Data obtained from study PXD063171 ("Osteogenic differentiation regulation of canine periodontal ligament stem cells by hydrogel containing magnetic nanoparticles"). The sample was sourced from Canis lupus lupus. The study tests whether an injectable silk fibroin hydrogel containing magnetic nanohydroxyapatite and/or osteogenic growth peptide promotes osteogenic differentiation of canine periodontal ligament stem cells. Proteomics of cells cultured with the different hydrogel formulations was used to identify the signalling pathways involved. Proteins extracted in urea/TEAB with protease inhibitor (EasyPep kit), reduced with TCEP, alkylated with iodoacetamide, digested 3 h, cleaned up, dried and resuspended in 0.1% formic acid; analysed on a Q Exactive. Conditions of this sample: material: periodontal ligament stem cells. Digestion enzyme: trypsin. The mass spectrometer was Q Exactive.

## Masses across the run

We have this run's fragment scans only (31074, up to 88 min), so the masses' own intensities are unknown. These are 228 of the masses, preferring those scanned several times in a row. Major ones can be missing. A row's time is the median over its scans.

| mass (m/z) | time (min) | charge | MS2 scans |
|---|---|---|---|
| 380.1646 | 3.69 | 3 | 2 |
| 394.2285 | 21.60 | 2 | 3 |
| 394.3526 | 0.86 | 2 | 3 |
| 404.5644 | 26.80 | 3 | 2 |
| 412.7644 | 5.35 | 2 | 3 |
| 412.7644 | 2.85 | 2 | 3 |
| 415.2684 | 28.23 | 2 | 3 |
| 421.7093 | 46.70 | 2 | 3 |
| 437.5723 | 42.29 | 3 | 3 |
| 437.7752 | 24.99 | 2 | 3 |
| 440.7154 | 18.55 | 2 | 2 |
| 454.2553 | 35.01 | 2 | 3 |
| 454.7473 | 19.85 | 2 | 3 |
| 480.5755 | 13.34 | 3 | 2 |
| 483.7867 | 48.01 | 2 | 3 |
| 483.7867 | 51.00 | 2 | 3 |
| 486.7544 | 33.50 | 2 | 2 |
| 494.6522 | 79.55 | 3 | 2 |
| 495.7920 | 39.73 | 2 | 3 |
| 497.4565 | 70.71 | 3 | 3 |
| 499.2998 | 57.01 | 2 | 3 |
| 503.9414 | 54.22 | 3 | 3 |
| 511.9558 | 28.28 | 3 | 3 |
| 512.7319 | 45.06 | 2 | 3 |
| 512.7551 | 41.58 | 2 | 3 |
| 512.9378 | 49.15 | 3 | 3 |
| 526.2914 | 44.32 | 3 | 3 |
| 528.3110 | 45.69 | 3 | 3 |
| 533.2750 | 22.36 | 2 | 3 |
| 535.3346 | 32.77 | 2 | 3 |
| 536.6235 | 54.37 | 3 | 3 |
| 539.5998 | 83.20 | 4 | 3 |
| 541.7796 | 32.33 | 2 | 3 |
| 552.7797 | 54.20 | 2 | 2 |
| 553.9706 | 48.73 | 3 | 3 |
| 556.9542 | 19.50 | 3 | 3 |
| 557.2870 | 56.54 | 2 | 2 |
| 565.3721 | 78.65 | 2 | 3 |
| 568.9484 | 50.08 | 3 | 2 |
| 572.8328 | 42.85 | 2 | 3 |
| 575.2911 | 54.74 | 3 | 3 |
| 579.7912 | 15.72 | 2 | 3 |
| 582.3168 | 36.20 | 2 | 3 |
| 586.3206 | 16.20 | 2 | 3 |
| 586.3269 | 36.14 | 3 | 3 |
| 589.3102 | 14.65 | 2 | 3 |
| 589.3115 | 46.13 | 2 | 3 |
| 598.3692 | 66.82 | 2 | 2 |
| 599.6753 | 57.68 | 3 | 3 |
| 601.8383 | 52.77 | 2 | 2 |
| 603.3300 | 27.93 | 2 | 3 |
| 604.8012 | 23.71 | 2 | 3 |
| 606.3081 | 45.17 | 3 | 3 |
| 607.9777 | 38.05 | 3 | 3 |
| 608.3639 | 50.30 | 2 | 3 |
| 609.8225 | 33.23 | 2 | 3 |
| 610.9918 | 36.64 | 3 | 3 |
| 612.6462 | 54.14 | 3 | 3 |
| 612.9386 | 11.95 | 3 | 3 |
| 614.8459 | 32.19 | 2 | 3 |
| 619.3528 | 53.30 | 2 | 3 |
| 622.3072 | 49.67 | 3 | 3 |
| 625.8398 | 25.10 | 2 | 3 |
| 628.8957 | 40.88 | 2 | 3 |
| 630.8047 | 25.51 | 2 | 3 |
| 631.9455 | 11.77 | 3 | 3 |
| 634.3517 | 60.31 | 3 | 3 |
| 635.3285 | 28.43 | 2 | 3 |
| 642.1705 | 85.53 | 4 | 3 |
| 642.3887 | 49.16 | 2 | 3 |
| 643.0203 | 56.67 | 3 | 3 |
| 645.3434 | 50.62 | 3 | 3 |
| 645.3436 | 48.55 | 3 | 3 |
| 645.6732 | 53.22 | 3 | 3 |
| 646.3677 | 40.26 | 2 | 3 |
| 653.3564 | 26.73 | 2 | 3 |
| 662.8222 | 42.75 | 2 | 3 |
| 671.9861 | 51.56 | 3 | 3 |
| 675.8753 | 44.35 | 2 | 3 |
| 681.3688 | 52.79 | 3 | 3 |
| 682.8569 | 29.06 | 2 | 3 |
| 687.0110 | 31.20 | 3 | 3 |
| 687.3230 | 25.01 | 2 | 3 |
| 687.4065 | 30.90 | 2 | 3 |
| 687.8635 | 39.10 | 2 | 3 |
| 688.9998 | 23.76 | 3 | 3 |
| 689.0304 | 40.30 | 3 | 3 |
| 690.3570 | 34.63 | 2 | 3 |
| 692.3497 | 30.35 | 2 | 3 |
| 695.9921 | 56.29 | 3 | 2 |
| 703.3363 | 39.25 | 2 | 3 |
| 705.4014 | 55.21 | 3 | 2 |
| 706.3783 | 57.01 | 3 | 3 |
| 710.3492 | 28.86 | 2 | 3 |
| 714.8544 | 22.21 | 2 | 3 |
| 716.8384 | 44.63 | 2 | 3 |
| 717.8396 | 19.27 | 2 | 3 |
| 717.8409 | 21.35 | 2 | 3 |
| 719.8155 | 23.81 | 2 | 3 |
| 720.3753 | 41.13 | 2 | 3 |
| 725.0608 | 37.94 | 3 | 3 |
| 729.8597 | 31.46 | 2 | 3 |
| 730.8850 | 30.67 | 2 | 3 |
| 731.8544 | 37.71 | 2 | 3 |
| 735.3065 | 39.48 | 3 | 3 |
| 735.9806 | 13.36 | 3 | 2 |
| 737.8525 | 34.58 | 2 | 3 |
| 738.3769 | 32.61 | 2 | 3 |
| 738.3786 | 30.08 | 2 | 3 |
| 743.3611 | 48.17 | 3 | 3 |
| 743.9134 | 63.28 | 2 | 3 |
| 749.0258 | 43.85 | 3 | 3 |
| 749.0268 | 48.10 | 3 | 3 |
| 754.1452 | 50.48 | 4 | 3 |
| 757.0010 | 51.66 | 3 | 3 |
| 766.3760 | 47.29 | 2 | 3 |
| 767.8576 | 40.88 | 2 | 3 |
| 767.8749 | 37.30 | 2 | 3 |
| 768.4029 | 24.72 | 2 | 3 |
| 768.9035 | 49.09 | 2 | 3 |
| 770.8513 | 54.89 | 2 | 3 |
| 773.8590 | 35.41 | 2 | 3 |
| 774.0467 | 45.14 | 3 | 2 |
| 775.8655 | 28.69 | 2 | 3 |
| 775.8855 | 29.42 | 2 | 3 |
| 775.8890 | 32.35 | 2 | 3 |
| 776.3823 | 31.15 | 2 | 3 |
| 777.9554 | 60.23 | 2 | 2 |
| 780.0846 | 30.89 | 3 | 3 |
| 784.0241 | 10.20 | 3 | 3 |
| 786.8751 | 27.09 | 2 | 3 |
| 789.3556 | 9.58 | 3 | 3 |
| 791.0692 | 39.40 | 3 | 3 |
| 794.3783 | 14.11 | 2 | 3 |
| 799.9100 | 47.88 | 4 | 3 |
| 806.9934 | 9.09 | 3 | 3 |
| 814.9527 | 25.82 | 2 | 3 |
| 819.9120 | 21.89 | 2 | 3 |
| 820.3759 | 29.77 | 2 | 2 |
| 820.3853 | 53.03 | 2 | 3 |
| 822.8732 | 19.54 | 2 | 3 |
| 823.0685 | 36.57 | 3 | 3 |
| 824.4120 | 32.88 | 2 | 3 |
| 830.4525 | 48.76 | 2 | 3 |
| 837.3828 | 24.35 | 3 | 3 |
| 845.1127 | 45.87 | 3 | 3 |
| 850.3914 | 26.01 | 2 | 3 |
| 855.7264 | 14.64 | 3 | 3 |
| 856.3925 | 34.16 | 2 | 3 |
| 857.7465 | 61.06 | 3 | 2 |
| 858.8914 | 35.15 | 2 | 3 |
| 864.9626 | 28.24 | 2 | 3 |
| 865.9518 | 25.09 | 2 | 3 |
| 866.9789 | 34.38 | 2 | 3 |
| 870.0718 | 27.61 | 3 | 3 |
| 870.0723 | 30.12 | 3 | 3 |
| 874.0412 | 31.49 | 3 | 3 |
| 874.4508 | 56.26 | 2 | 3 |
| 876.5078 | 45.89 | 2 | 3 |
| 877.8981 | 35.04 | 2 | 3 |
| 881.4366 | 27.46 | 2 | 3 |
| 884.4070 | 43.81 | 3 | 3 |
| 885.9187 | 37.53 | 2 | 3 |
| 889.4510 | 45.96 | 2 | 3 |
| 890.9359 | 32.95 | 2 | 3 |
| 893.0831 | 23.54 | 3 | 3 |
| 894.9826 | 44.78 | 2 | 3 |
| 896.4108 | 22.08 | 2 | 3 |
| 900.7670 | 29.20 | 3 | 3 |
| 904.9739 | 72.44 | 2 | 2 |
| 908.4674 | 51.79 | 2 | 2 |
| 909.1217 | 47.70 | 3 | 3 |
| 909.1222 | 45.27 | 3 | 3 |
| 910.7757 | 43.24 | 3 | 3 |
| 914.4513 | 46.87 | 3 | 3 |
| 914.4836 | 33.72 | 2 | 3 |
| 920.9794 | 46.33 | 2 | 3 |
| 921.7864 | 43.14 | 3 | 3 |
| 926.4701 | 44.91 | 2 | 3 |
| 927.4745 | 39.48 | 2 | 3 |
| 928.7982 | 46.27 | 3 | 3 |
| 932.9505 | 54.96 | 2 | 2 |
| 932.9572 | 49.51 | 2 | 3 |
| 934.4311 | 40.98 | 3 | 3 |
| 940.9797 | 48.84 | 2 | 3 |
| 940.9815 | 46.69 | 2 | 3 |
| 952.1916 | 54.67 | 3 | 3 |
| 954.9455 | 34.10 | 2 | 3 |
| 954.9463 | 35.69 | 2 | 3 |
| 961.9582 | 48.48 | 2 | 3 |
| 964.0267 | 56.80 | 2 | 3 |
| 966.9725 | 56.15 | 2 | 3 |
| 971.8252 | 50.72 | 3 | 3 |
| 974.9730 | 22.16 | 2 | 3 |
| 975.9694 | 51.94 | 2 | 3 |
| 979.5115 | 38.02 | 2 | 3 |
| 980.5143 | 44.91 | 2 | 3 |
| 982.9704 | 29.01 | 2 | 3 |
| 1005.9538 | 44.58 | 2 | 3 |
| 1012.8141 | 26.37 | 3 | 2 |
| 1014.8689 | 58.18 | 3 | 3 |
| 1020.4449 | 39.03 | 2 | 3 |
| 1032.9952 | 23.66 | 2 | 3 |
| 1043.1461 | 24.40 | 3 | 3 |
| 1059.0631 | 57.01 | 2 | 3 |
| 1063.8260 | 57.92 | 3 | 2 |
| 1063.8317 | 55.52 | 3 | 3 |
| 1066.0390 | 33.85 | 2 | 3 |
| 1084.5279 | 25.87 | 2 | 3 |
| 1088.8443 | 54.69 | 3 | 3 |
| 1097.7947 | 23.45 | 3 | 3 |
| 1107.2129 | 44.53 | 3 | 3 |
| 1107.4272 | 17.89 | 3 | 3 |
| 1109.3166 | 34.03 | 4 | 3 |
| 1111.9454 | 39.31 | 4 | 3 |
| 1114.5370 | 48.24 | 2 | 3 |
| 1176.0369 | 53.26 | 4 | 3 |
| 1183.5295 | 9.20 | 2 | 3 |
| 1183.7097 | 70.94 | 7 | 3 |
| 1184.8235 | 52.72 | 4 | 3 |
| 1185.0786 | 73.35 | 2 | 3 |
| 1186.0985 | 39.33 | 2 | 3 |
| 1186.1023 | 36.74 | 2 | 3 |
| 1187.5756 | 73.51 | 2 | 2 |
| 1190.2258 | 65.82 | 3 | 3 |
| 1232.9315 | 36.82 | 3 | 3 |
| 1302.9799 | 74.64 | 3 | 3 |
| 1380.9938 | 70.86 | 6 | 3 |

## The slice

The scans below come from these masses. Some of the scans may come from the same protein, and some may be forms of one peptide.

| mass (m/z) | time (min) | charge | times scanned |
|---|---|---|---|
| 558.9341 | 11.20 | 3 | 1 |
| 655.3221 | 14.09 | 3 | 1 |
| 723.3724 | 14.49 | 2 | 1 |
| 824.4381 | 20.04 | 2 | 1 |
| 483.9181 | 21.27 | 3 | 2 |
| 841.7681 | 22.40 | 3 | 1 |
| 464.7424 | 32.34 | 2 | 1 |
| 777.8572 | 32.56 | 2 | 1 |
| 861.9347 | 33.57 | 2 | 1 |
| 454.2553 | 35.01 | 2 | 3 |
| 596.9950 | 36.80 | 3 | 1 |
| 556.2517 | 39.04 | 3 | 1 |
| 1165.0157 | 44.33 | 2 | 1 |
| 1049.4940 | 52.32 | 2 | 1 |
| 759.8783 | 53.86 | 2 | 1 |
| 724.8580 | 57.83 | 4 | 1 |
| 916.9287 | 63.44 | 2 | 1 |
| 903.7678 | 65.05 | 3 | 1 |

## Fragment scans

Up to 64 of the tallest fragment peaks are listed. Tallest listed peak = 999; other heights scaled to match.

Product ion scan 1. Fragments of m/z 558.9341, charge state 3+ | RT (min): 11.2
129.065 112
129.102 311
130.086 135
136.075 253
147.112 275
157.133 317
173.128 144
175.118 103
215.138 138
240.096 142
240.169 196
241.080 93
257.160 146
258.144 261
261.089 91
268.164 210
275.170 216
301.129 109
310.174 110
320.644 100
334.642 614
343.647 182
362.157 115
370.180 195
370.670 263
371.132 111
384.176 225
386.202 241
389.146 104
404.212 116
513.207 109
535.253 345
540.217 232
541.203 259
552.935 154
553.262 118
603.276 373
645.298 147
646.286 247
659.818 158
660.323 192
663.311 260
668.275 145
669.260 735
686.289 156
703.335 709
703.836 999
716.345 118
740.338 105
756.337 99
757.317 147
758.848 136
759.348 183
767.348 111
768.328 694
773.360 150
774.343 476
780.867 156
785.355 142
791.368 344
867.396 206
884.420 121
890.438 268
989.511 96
ID: QEYHQVVQQMEQK 99%
Interpreted peaks: 129.102 -> y_1-H2O, 130.086 -> y_1-NH3, 136.075 -> Y immonium, 147.112 -> y_1, 240.096 -> b_2-H2O, 241.080 -> b_2-NH3, 257.160 -> y_2-H2O, 258.144 -> y_2-NH3, 261.089 -> internal ME, 275.170 -> y_2, 301.129 -> internal YH, 334.642 -> b_5-H2O^2+, 343.647 -> b_5^2+, 384.176 -> b_6-H2O^2+, 386.202 -> y_3-H2O, 389.146 -> internal QME, 404.212 -> y_3, 535.253 -> y_4, 540.217 -> b_4-H2O, 541.203 -> b_4-NH3, 552.935 -> precursor-H2O^3+, 553.262 -> precursor-NH3^3+, 645.298 -> y_5-H2O, 646.286 -> y_5-NH3, 663.311 -> y_5, 668.275 -> b_5-H2O, 669.260 -> b_5-NH3, 686.289 -> b_5, 756.337 -> b_12-NH3^2+, 767.348 -> b_6-H2O, 768.328 -> b_6-NH3, 773.360 -> y_6-H2O, 774.343 -> y_6-NH3, 785.355 -> b_6, 791.368 -> y_6, 867.396 -> b_7-NH3, 884.420 -> b_7, 890.438 -> y_7, 989.511 -> y_8

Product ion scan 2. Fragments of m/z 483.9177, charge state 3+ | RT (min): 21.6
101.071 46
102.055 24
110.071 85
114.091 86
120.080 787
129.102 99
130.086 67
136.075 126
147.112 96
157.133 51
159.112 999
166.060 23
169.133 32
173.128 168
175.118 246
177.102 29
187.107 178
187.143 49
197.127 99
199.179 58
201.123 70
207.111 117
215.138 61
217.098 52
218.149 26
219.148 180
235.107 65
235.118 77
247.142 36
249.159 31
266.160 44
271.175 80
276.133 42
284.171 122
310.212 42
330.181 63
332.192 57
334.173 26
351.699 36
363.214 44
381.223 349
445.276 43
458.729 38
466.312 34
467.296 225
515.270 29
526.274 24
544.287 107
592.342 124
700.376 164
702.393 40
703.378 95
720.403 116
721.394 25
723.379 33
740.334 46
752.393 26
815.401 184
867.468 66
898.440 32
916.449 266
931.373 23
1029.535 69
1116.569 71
ID: SVFSLTN[+0.9840]GVYPHK 99%
Interpreted peaks: 110.071 -> H immonium, 120.080 -> F immonium, 129.102 -> y_1-H2O, 130.086 -> y_1-NH3, 136.075 -> Y immonium, 147.112 -> y_1, 159.112 -> a_2, 173.128 -> internal SL-CO, 187.107 -> b_2, 187.143 -> internal LT-CO, 197.127 -> internal LT-H2O, 201.123 -> internal SL, 207.111 -> internal FS-CO, 215.138 -> internal LT, 217.098 -> internal FS-H2O, 219.148 -> internal VF-CO, 235.107 -> internal FS, 235.118 -> internal PH, 247.142 -> internal VF, 266.160 -> y_2-H2O, 284.171 -> y_2, 334.173 -> b_3, 363.214 -> y_3-H2O, 381.223 -> y_3, 458.729 -> y_8^2+, 515.270 -> y_9^2+, 526.274 -> y_4-H2O, 544.287 -> y_4, 700.376 -> y_6, 815.401 -> y_7, 898.440 -> y_8-H2O, 916.449 -> y_8, 1029.535 -> y_9, 1116.569 -> y_10

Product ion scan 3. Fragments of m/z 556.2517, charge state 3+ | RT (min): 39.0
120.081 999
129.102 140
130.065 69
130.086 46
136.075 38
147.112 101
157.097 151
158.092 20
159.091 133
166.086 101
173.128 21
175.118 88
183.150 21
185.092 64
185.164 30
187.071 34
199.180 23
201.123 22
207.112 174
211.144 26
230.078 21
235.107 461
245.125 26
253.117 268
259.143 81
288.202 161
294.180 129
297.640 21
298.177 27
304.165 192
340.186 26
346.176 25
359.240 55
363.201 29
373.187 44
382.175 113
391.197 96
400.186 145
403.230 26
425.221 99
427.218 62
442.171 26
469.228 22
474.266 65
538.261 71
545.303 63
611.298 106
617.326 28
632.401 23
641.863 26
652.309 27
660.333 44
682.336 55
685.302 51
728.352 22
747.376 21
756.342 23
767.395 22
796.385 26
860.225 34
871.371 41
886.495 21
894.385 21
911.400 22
ID: SPLEEEADNAWMFK 99%
Interpreted peaks: 120.081 -> F immonium, 129.102 -> y_1-H2O, 130.086 -> y_1-NH3, 147.112 -> y_1, 157.097 -> a_2, 159.091 -> W immonium, 183.150 -> internal PL-CO, 185.092 -> b_2, 187.071 -> internal AD, 211.144 -> internal PL, 230.078 -> internal DN, 294.180 -> y_2, 297.640 -> y_4-NH3^2+, 298.177 -> b_3, 340.186 -> internal PLE, 425.221 -> y_3, 427.218 -> b_4, 469.228 -> internal PLEE, 611.298 -> y_4, 682.336 -> y_5, 685.302 -> b_6, 756.342 -> b_7, 796.385 -> y_6, 871.371 -> b_8, 894.385 -> y_7-NH3, 911.400 -> y_7

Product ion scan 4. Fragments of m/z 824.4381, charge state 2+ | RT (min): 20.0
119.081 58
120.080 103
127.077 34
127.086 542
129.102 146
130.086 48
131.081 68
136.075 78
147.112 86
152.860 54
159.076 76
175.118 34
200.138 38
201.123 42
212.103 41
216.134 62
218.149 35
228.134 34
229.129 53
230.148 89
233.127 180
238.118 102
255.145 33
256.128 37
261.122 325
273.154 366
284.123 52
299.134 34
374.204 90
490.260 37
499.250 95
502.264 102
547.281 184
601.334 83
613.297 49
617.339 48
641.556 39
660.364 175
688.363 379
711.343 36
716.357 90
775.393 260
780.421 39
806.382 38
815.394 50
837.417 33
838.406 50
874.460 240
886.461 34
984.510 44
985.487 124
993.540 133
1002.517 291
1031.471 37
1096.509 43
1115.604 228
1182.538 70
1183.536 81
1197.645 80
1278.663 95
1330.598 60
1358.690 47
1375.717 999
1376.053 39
ID: KGSPYHTGQLHPAVR 90%
Interpreted peaks: 136.075 -> Y immonium, 175.118 -> y_1, 255.145 -> b_3-H2O, 256.128 -> b_3-NH3, 273.154 -> b_3, 688.363 -> y_12^2+, 1115.604 -> y_10, 1278.663 -> y_11, 1358.690 -> y_12-NH3, 1375.717 -> y_12

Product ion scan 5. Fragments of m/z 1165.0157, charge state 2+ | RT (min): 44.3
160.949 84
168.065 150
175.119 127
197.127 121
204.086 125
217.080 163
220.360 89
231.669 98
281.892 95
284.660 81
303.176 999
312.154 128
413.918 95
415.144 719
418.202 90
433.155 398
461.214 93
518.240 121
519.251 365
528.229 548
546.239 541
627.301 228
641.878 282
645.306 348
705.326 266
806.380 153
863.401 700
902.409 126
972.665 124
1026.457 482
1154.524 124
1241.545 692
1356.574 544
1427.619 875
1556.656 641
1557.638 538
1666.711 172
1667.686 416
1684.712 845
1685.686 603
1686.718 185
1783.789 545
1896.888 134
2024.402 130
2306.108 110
ID: DTDTLVQEADSQYGTWTDQR 99%
Interpreted peaks: 175.119 -> y_1, 217.080 -> b_2, 303.176 -> y_2, 415.144 -> b_4-H2O, 418.202 -> y_3, 433.155 -> b_4, 518.240 -> a_5, 519.251 -> y_4, 528.229 -> b_5-H2O, 546.239 -> b_5, 627.301 -> b_6-H2O, 645.306 -> b_6, 705.326 -> y_5, 806.380 -> y_6, 863.401 -> y_7, 902.409 -> b_8, 1026.457 -> y_8, 1154.524 -> y_9, 1241.545 -> y_10, 1356.574 -> y_11, 1427.619 -> y_12, 1556.656 -> y_13, 1666.711 -> y_14-H2O, 1667.686 -> y_14-NH3, 1684.712 -> y_14, 1783.789 -> y_15, 1896.888 -> y_16

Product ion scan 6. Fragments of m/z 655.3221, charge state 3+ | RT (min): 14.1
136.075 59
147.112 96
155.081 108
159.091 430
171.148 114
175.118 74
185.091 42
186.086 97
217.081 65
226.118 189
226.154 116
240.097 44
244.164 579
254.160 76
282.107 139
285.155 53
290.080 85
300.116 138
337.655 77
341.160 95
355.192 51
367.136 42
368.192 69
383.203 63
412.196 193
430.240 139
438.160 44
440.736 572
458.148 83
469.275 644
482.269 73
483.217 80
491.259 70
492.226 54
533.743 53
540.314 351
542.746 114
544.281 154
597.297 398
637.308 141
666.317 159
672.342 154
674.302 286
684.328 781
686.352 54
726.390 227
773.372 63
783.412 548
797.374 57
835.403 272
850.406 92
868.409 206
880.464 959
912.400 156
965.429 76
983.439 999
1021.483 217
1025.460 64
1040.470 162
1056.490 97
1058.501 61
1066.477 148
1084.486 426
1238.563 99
ID: RPEVDSPSDTPGWAPQPK 99%
Interpreted peaks: 147.112 -> y_1, 155.081 -> internal PG, 159.091 -> W immonium, 185.091 -> internal SP, 217.081 -> internal DT, 226.118 -> internal PQ, 226.154 -> y_2-H2O, 244.164 -> y_2, 254.160 -> b_2, 282.107 -> internal DSP-H2O, 300.116 -> internal DSP, 341.160 -> internal PGW, 383.203 -> b_3, 412.196 -> internal PGWA, 440.736 -> y_8^2+, 469.275 -> y_4, 482.269 -> b_4, 483.217 -> b_9-H2O^2+, 491.259 -> y_9^2+, 492.226 -> b_9^2+, 533.743 -> b_10-H2O^2+, 540.314 -> y_5, 542.746 -> b_10^2+, 597.297 -> b_5, 637.308 -> internal PGWAPQ, 666.317 -> b_6-H2O, 684.328 -> b_6, 726.390 -> y_6, 783.412 -> y_7, 850.406 -> b_8-H2O, 868.409 -> b_8, 880.464 -> y_8, 965.429 -> b_9-H2O, 983.439 -> b_9, 1056.490 -> a_10, 1066.477 -> b_10-H2O, 1084.486 -> b_10, 1238.563 -> b_12

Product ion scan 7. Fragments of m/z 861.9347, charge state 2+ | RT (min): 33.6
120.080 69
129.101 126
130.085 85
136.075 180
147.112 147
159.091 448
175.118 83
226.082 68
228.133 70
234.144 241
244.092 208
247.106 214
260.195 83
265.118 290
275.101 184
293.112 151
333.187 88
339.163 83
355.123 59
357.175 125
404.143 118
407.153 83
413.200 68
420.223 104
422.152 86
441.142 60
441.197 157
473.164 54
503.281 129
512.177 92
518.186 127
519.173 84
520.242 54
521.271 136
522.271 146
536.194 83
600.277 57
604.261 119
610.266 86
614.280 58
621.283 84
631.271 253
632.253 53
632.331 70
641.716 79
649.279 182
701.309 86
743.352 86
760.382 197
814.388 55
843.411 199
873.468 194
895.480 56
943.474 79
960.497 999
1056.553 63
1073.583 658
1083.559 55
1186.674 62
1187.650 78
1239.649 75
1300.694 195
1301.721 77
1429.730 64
ID: EYENLISLQENELK as its M+1 isotope 99%
Interpreted peaks: 129.101 -> y_1-H2O, 130.085 -> y_1-NH3, 136.075 -> Y immonium, 147.112 -> y_1, 226.082 -> internal EN-H2O, 228.133 -> internal NL, 244.092 -> internal EN, 260.195 -> y_2, 265.118 -> a_2, 275.101 -> b_2-H2O, 293.112 -> b_2, 339.163 -> internal ENL-H2O, 357.175 -> internal ENL, 404.143 -> b_3-H2O, 407.153 -> internal YEN, 422.152 -> b_3, 503.281 -> y_4, 518.186 -> b_4-H2O, 519.173 -> b_4-NH3, 520.242 -> internal YENL, 536.194 -> b_4, 621.283 -> a_5, 631.271 -> b_5-H2O, 632.253 -> b_5-NH3, 632.331 -> y_5, 649.279 -> b_5, 743.352 -> y_6-NH3, 760.382 -> y_6, 873.468 -> y_7, 943.474 -> y_8-NH3, 960.497 -> y_8, 1056.553 -> y_9-NH3, 1073.583 -> y_9, 1186.674 -> y_10, 1300.694 -> y_11, 1429.730 -> y_12

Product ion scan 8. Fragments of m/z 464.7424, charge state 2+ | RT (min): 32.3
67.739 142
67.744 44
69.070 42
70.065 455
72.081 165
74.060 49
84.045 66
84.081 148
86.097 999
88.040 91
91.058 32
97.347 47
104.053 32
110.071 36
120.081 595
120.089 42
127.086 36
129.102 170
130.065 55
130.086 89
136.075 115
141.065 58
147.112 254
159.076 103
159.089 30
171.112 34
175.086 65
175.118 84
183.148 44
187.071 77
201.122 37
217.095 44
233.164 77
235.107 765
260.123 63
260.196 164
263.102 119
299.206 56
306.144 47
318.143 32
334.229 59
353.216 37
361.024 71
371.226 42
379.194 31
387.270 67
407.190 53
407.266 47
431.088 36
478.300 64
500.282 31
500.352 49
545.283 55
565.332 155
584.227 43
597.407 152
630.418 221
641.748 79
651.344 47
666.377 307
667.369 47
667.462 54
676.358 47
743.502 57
ID: DFTSAFLK 99%
Interpreted peaks: 74.060 -> T immonium, 84.081 -> K-NH3 immonium, 86.097 -> L/I immonium, 88.040 -> a_1, 120.081 -> F immonium, 129.102 -> y_1-H2O, 130.086 -> y_1-NH3, 141.065 -> internal SA-H2O, 147.112 -> y_1, 159.076 -> internal SA, 235.107 -> a_2, 260.123 -> internal TSA, 260.196 -> y_2, 263.102 -> b_2, 306.144 -> internal SAF, 407.190 -> internal FTSA, 407.266 -> y_3, 478.300 -> y_4, 565.332 -> y_5, 666.377 -> y_6

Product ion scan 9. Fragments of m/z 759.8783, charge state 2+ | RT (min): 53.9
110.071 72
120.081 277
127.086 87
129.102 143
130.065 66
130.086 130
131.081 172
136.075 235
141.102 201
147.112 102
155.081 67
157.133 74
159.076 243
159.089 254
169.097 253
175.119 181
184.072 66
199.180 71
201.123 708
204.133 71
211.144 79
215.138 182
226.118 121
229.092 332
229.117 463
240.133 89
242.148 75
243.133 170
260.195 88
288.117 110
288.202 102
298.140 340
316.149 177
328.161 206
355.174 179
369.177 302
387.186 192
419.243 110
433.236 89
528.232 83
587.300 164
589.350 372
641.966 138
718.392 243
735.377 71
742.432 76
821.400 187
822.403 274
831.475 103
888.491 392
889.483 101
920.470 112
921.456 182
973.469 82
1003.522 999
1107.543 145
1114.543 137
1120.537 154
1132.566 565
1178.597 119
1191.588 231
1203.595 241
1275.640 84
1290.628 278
ID: DLSAEN[+0.9840]GLEGLMLR 99%
Interpreted peaks: 131.081 -> internal SA-CO, 159.076 -> internal SA, 175.119 -> y_1, 201.123 -> a_2, 215.138 -> internal LE-CO, 229.117 -> b_2, 243.133 -> internal LE, 288.117 -> internal SAE, 288.202 -> y_2, 298.140 -> b_3-H2O, 316.149 -> b_3, 369.177 -> b_4-H2O, 387.186 -> b_4, 419.243 -> y_3, 589.350 -> y_5, 718.392 -> y_6, 831.475 -> y_7, 888.491 -> y_8, 1003.522 -> y_9, 1114.543 -> y_10-H2O, 1132.566 -> y_10, 1203.595 -> y_11, 1290.628 -> y_12

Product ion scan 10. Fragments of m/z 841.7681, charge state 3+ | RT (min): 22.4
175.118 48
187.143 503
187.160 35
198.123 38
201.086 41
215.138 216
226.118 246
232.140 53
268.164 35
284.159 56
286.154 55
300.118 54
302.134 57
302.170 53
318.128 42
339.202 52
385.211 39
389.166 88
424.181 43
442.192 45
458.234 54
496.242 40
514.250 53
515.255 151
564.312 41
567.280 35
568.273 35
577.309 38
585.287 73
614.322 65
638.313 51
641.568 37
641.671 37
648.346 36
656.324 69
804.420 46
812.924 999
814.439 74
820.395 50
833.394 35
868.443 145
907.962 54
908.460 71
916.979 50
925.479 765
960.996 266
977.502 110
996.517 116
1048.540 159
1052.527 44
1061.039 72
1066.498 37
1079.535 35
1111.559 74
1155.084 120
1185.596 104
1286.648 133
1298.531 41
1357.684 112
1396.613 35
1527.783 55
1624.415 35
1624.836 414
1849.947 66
ID: TLSTEAAPQPGLATHAYSLVGPEGR 99%
Interpreted peaks: 175.118 -> y_1, 187.143 -> a_2, 198.123 -> internal PQ-CO, 201.086 -> internal EA, 215.138 -> b_2, 226.118 -> internal PQ, 232.140 -> y_2, 268.164 -> internal PGL, 284.159 -> b_3-H2O, 300.118 -> internal STE-H2O, 302.134 -> internal TEA, 302.170 -> b_3, 318.128 -> internal STE, 339.202 -> internal PGLA, 385.211 -> b_4-H2O, 389.166 -> internal STEA, 458.234 -> y_4, 514.250 -> b_5-H2O, 515.255 -> y_5, 564.312 -> internal PQPGLA, 577.309 -> internal PGLATH, 585.287 -> b_6-H2O, 614.322 -> y_6, 656.324 -> b_7-H2O, 812.924 -> y_16^2+, 814.439 -> y_8, 868.443 -> y_17-NH3^2+, 925.479 -> y_18^2+, 960.996 -> y_19^2+, 977.502 -> y_9, 1048.540 -> y_10, 1052.527 -> y_21-NH3^2+, 1061.039 -> y_21^2+, 1111.559 -> y_22^2+, 1155.084 -> y_23^2+, 1185.596 -> y_11, 1286.648 -> y_12, 1357.684 -> y_13, 1527.783 -> y_15, 1624.836 -> y_16, 1849.947 -> y_18

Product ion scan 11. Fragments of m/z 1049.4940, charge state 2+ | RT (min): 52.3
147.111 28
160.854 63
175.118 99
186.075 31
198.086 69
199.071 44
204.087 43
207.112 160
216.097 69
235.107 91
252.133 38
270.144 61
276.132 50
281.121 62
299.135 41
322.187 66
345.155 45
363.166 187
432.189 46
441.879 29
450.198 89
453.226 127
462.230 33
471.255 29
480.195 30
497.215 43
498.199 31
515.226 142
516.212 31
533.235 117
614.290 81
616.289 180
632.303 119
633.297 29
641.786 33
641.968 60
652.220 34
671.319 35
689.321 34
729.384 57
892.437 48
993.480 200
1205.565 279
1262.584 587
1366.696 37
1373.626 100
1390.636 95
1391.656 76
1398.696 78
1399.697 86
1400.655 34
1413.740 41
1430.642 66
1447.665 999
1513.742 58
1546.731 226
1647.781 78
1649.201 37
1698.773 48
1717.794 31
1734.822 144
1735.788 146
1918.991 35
ID: SFQSTVGQGPDTYIYMFR as its M+1 isotope 99%
Interpreted peaks: 175.118 -> y_1, 198.086 -> internal QS-H2O, 207.112 -> a_2, 216.097 -> internal QS, 235.107 -> b_2, 276.132 -> internal FQ, 322.187 -> y_2, 345.155 -> b_3-H2O, 363.166 -> b_3, 432.189 -> b_4-H2O, 450.198 -> b_4, 453.226 -> y_3, 533.235 -> b_5-H2O, 616.289 -> y_4, 632.303 -> b_6-H2O, 689.321 -> b_7-H2O, 892.437 -> y_6, 993.480 -> y_7, 1262.584 -> y_10, 1373.626 -> y_11-NH3, 1390.636 -> y_11, 1430.642 -> y_12-NH3, 1447.665 -> y_12, 1546.731 -> y_13, 1647.781 -> y_14, 1717.794 -> y_15-NH3, 1734.822 -> y_15

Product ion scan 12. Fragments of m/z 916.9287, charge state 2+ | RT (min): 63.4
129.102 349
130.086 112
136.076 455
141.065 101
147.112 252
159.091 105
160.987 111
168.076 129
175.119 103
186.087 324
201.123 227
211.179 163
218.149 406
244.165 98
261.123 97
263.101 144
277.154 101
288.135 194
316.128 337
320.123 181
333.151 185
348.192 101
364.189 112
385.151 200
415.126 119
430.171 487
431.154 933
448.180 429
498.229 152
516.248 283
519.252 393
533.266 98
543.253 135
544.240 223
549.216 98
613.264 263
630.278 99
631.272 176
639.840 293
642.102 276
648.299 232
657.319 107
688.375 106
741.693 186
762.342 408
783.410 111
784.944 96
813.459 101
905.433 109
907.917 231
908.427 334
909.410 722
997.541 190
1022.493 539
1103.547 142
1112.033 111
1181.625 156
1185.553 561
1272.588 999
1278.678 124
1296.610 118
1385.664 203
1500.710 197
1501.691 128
ID: QGFDISYLFNEWDAK 99%
Interpreted peaks: 129.102 -> y_1-H2O, 130.086 -> y_1-NH3, 136.076 -> Y immonium, 147.112 -> y_1, 159.091 -> W immonium, 168.076 -> b_2-H2O, 186.087 -> b_2, 201.123 -> y_2-NH3, 218.149 -> y_2, 263.101 -> internal FD, 277.154 -> internal YL, 316.128 -> b_3-NH3, 320.123 -> internal GFD, 333.151 -> b_3, 430.171 -> b_4-H2O, 431.154 -> b_4-NH3, 448.180 -> b_4, 519.252 -> y_4, 543.253 -> b_5-H2O, 544.240 -> b_5-NH3, 630.278 -> b_6-H2O, 631.272 -> b_6-NH3, 648.299 -> b_6, 762.342 -> y_6, 907.917 -> precursor-H2O^2+, 909.410 -> y_7, 1022.493 -> y_8, 1185.553 -> b_10, 1272.588 -> y_10, 1385.664 -> y_11, 1500.710 -> y_12

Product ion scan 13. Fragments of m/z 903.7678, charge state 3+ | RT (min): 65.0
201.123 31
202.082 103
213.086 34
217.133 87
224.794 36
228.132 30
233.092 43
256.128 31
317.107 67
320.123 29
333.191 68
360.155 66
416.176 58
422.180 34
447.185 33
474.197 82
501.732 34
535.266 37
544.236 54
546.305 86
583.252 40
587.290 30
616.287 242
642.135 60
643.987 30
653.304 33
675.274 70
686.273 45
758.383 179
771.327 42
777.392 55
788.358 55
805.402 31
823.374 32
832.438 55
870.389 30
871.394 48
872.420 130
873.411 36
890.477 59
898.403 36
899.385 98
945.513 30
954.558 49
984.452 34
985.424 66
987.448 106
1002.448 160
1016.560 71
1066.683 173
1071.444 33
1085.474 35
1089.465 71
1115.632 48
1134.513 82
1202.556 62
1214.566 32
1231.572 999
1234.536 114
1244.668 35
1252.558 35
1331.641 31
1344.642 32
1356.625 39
ID: NSDVQMLDVYSLIPFDNPDGGVWK 99%
Interpreted peaks: 201.123 -> internal SL, 202.082 -> b_2, 213.086 -> internal PD, 228.132 -> internal VQ, 317.107 -> b_3, 333.191 -> y_2, 360.155 -> internal MLD, 416.176 -> b_4, 474.197 -> internal DVQM, 544.236 -> b_5, 546.305 -> y_5, 616.287 -> y_11^2+, 675.274 -> b_6, 686.273 -> internal PFDNPD, 758.383 -> y_7, 771.327 -> b_7-NH3, 788.358 -> b_7, 872.420 -> y_8, 984.452 -> b_9-H2O, 985.424 -> b_9-NH3, 987.448 -> y_9, 1002.448 -> b_9, 1134.513 -> y_10, 1214.566 -> y_11-NH3, 1231.572 -> y_11, 1234.536 -> b_11-H2O, 1252.558 -> b_11, 1344.642 -> y_12

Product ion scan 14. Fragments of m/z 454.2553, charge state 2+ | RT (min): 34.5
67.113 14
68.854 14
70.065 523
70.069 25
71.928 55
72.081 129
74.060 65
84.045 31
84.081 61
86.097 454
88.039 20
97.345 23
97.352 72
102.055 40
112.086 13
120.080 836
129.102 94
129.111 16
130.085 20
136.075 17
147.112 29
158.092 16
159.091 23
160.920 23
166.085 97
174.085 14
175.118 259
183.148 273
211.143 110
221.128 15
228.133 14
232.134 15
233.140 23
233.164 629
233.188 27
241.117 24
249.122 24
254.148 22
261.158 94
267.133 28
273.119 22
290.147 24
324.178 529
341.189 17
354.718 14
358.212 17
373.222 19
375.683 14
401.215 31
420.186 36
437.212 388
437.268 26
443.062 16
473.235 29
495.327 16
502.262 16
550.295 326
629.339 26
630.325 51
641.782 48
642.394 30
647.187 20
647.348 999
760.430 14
ID: FLPLFDR 99%
Interpreted peaks: 70.065 -> P immonium, 86.097 -> L/I immonium, 88.039 -> D immonium, 112.086 -> R-NH3 immonium, 120.080 -> F immonium, 129.111 -> R immonium, 158.092 -> y_1-NH3, 175.118 -> y_1, 183.148 -> internal LP-CO, 211.143 -> internal LP, 233.164 -> a_2, 261.158 -> b_2, 273.119 -> y_2-NH3, 290.147 -> y_2, 324.178 -> y_5^2+, 358.212 -> b_3, 420.186 -> y_3-NH3, 437.212 -> y_3, 473.235 -> internal PLFD, 550.295 -> y_4, 629.339 -> y_5-H2O, 630.325 -> y_5-NH3, 647.348 -> y_5, 760.430 -> y_6

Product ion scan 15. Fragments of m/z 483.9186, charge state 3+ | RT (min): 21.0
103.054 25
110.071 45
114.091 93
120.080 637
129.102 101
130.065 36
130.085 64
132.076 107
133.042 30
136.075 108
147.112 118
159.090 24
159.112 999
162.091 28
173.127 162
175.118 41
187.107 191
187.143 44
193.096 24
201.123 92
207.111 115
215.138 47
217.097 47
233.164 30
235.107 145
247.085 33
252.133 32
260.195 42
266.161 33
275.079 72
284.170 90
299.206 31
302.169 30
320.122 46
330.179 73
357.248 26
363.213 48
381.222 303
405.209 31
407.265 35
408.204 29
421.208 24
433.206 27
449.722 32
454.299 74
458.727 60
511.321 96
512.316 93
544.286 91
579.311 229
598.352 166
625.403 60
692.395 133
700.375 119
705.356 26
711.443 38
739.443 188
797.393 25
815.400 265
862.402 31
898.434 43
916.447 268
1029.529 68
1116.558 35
The same precursor as scan 2. Recurring here: scan 2's y_3, y_4, y_6, y_7, y_8, y_8^2+, y_9 and y_10.
ID: SVFSLTN[+0.9840]GVYPHK 99%
Interpreted peaks: 110.071 -> H immonium, 120.080 -> F immonium, 129.102 -> y_1-H2O, 130.085 -> y_1-NH3, 136.075 -> Y immonium, 147.112 -> y_1, 159.112 -> a_2, 173.127 -> internal SL-CO, 187.107 -> b_2, 187.143 -> internal LT-CO, 201.123 -> internal SL, 207.111 -> internal FS-CO, 215.138 -> internal LT, 217.097 -> internal FS-H2O, 235.107 -> internal FS, 266.161 -> y_2-H2O, 284.170 -> y_2, 302.169 -> internal SLT, 363.213 -> y_3-H2O, 381.222 -> y_3, 408.204 -> y_7^2+, 421.208 -> b_4, 449.722 -> y_8-H2O^2+, 458.727 -> y_8^2+, 544.286 -> y_4, 700.375 -> y_6, 815.400 -> y_7, 898.434 -> y_8-H2O, 916.447 -> y_8, 1029.529 -> y_9, 1116.558 -> y_10

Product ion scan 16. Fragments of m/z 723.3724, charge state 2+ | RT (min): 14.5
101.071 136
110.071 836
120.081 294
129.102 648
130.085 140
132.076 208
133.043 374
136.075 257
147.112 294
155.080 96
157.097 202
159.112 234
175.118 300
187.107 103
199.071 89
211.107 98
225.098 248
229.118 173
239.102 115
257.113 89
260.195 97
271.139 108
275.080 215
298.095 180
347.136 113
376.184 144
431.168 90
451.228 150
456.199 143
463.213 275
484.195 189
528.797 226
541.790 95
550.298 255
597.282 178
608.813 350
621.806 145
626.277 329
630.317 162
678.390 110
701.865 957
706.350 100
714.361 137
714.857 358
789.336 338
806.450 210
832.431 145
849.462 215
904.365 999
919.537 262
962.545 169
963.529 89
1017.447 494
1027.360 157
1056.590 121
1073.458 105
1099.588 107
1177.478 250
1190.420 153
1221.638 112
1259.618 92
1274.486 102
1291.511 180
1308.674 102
ID: HSSQEQTFQLLK 90%
Interpreted peaks: 101.071 -> Q immonium, 110.071 -> H immonium, 120.081 -> F immonium, 129.102 -> y_1-H2O, 130.085 -> y_1-NH3, 147.112 -> y_1, 225.098 -> b_2, 260.195 -> y_2, 714.361 -> precursor-H2O^2+, 714.857 -> precursor-NH3^2+, 1073.458 -> b_9, 1221.638 -> y_10, 1308.674 -> y_11

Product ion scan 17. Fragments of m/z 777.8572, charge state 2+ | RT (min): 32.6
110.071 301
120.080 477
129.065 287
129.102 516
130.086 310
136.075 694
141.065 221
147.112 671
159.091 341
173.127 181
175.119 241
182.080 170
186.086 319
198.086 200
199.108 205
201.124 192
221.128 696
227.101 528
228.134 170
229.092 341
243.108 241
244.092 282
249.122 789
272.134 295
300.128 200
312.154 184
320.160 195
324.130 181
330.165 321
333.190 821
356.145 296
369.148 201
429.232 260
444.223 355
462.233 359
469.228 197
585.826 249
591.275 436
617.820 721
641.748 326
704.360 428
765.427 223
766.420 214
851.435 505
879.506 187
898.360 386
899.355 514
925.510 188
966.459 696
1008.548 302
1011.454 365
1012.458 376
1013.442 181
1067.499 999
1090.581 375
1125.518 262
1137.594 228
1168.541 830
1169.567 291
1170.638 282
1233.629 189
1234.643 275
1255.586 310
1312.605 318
ID: AGGGGSTTDFLEEWK 99%
Interpreted peaks: 120.080 -> F immonium, 129.065 -> b_2, 129.102 -> y_1-H2O, 130.086 -> y_1-NH3, 147.112 -> y_1, 159.091 -> W immonium, 186.086 -> b_3, 229.092 -> internal GGGG, 243.108 -> b_4, 272.134 -> a_5, 300.128 -> b_5, 333.190 -> y_2, 369.148 -> b_6-H2O, 444.223 -> y_3-H2O, 462.233 -> y_3, 591.275 -> y_4, 704.360 -> y_5, 851.435 -> y_6, 966.459 -> y_7, 1067.499 -> y_8, 1168.541 -> y_9, 1255.586 -> y_10, 1312.605 -> y_11

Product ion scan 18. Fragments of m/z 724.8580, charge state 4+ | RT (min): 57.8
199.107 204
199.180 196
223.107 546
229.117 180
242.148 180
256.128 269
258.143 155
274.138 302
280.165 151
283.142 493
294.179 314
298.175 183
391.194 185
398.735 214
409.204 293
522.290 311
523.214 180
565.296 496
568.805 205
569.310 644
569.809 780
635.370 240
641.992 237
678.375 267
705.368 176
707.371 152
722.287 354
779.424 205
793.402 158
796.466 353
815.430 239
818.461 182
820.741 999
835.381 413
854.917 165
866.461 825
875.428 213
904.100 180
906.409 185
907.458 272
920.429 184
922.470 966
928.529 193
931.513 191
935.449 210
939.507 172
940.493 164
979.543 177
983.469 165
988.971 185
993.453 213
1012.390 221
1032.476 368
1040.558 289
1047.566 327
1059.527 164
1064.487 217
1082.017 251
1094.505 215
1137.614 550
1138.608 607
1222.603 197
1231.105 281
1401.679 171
ID: SVSYPSLVSHMTSSFLNHPVFTMAEK 90%
Interpreted peaks: 256.128 -> b_3-H2O, 258.143 -> y_2-H2O, 274.138 -> b_3, 280.165 -> internal PSL-H2O, 298.175 -> internal PSL, 815.430 -> b_8-H2O, 820.741 -> y_22^3+, 854.917 -> y_15^2+, 904.100 -> y_24^3+, 920.429 -> y_16^2+, 922.470 -> y_8, 988.971 -> y_17^2+, 1032.476 -> y_18^2+, 1059.527 -> y_9, 1082.017 -> y_19^2+
Probably mixed in: FADDTYTESYISTIGVDFK, 3+, precursor 724.67. Ions: 294.179 -> y_2, 409.204 -> y_3, 565.296 -> y_5, 678.375 -> y_6, 779.424 -> y_7, 866.461 -> y_8, 979.543 -> y_9

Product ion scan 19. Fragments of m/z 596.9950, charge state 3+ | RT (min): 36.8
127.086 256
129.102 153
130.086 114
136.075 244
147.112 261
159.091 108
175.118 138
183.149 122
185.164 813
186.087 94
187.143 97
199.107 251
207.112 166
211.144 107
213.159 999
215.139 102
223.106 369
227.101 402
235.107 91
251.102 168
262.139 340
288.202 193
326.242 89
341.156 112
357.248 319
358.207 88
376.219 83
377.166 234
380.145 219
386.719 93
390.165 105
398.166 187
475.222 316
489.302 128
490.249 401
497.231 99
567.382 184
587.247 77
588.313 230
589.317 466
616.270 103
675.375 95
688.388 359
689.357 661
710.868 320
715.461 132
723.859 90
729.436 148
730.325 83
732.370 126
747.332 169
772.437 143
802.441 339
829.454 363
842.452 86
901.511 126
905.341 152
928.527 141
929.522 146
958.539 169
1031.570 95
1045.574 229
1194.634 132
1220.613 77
ID: no confident match

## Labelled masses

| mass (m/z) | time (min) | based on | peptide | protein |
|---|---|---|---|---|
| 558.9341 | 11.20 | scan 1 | QEYHQVVQQMEQK | Nucleobindin 2 (A0A8C0TGZ9) |
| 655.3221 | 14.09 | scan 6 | RPEVDSPSDTPGWAPQPK | KIAA1671 (A0A8C0PZH8) |
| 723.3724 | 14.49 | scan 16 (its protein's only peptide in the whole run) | HSSQEQTFQLLK | TNFRSF11B (rests on one peptide) |
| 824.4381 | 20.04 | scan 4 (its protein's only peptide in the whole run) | KGSPYHTGQLHPAVR | Receptor-type tyrosine-protein phosphatase U (A0A8C0Q5N6) (rests on one peptide) |
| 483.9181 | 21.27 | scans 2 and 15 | SVFSLTN[+0.9840]GVYPHK | 60S ribosomal protein L6 (A0A8C0PVB3) |
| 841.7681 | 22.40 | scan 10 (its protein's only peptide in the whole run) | TLSTEAAPQPGLATHAYSLVGPEGR | CXADR-like membrane protein (A0A8C0SEA7) (rests on one peptide) |
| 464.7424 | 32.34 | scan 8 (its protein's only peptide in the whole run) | DFTSAFLK | PHLDB2 (rests on one peptide) |
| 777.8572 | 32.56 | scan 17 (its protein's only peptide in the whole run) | AGGGGSTTDFLEEWK | Pro-apoptotic WT1 regulator (A0A8C0Q6I9) (rests on one peptide) |
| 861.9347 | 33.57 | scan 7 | EYENLISLQENELK as its M+1 isotope | Nucleobindin 2 (A0A8C0TGZ9) |
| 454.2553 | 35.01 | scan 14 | FLPLFDR | 10 kDa heat shock protein, mitochondrial (A0A8P0PLH1) |
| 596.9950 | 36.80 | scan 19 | no label | - |
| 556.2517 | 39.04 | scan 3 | SPLEEEADNAWMFK | KIAA1671 (A0A8C0PZH8) |
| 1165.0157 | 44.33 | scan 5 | DTDTLVQEADSQYGTWTDQR | KIAA1671 (A0A8C0PZH8) |
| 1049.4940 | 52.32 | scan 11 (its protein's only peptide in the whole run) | SFQSTVGQGPDTYIYMFR as its M+1 isotope | M6PR (rests on one peptide) |
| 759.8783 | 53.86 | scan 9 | DLSAEN[+0.9840]GLEGLMLR | CPD |
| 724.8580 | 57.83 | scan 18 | SVSYPSLVSHMTSSFLNHPVFTMAEK | MAN2A1 |
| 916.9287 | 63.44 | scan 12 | QGFDISYLFNEWDAK | MAN2A1 |
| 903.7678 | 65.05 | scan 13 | NSDVQMLDVYSLIPFDNPDGGVWK | MAN2A1 |

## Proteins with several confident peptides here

- Scans 1 and 7: 2 peptides of Nucleobindin 2 (A0A8C0TGZ9). These scans cover residues 348-361 and 386-398 of its 459 residues.
- Scans 3, 5 and 6: 3 peptides of KIAA1671 (KIAA1671, A0A8C0PZH8). These scans cover residues 1537-1556, 1688-1701 and 1753-1770 of its 1817 residues.
- Scans 12, 13 and 18: 3 peptides of Alpha-mannosidase (MAN2A1, A0A8C0RIP5). These scans cover residues 127-165 and 1020-1045 of its 1166 residues.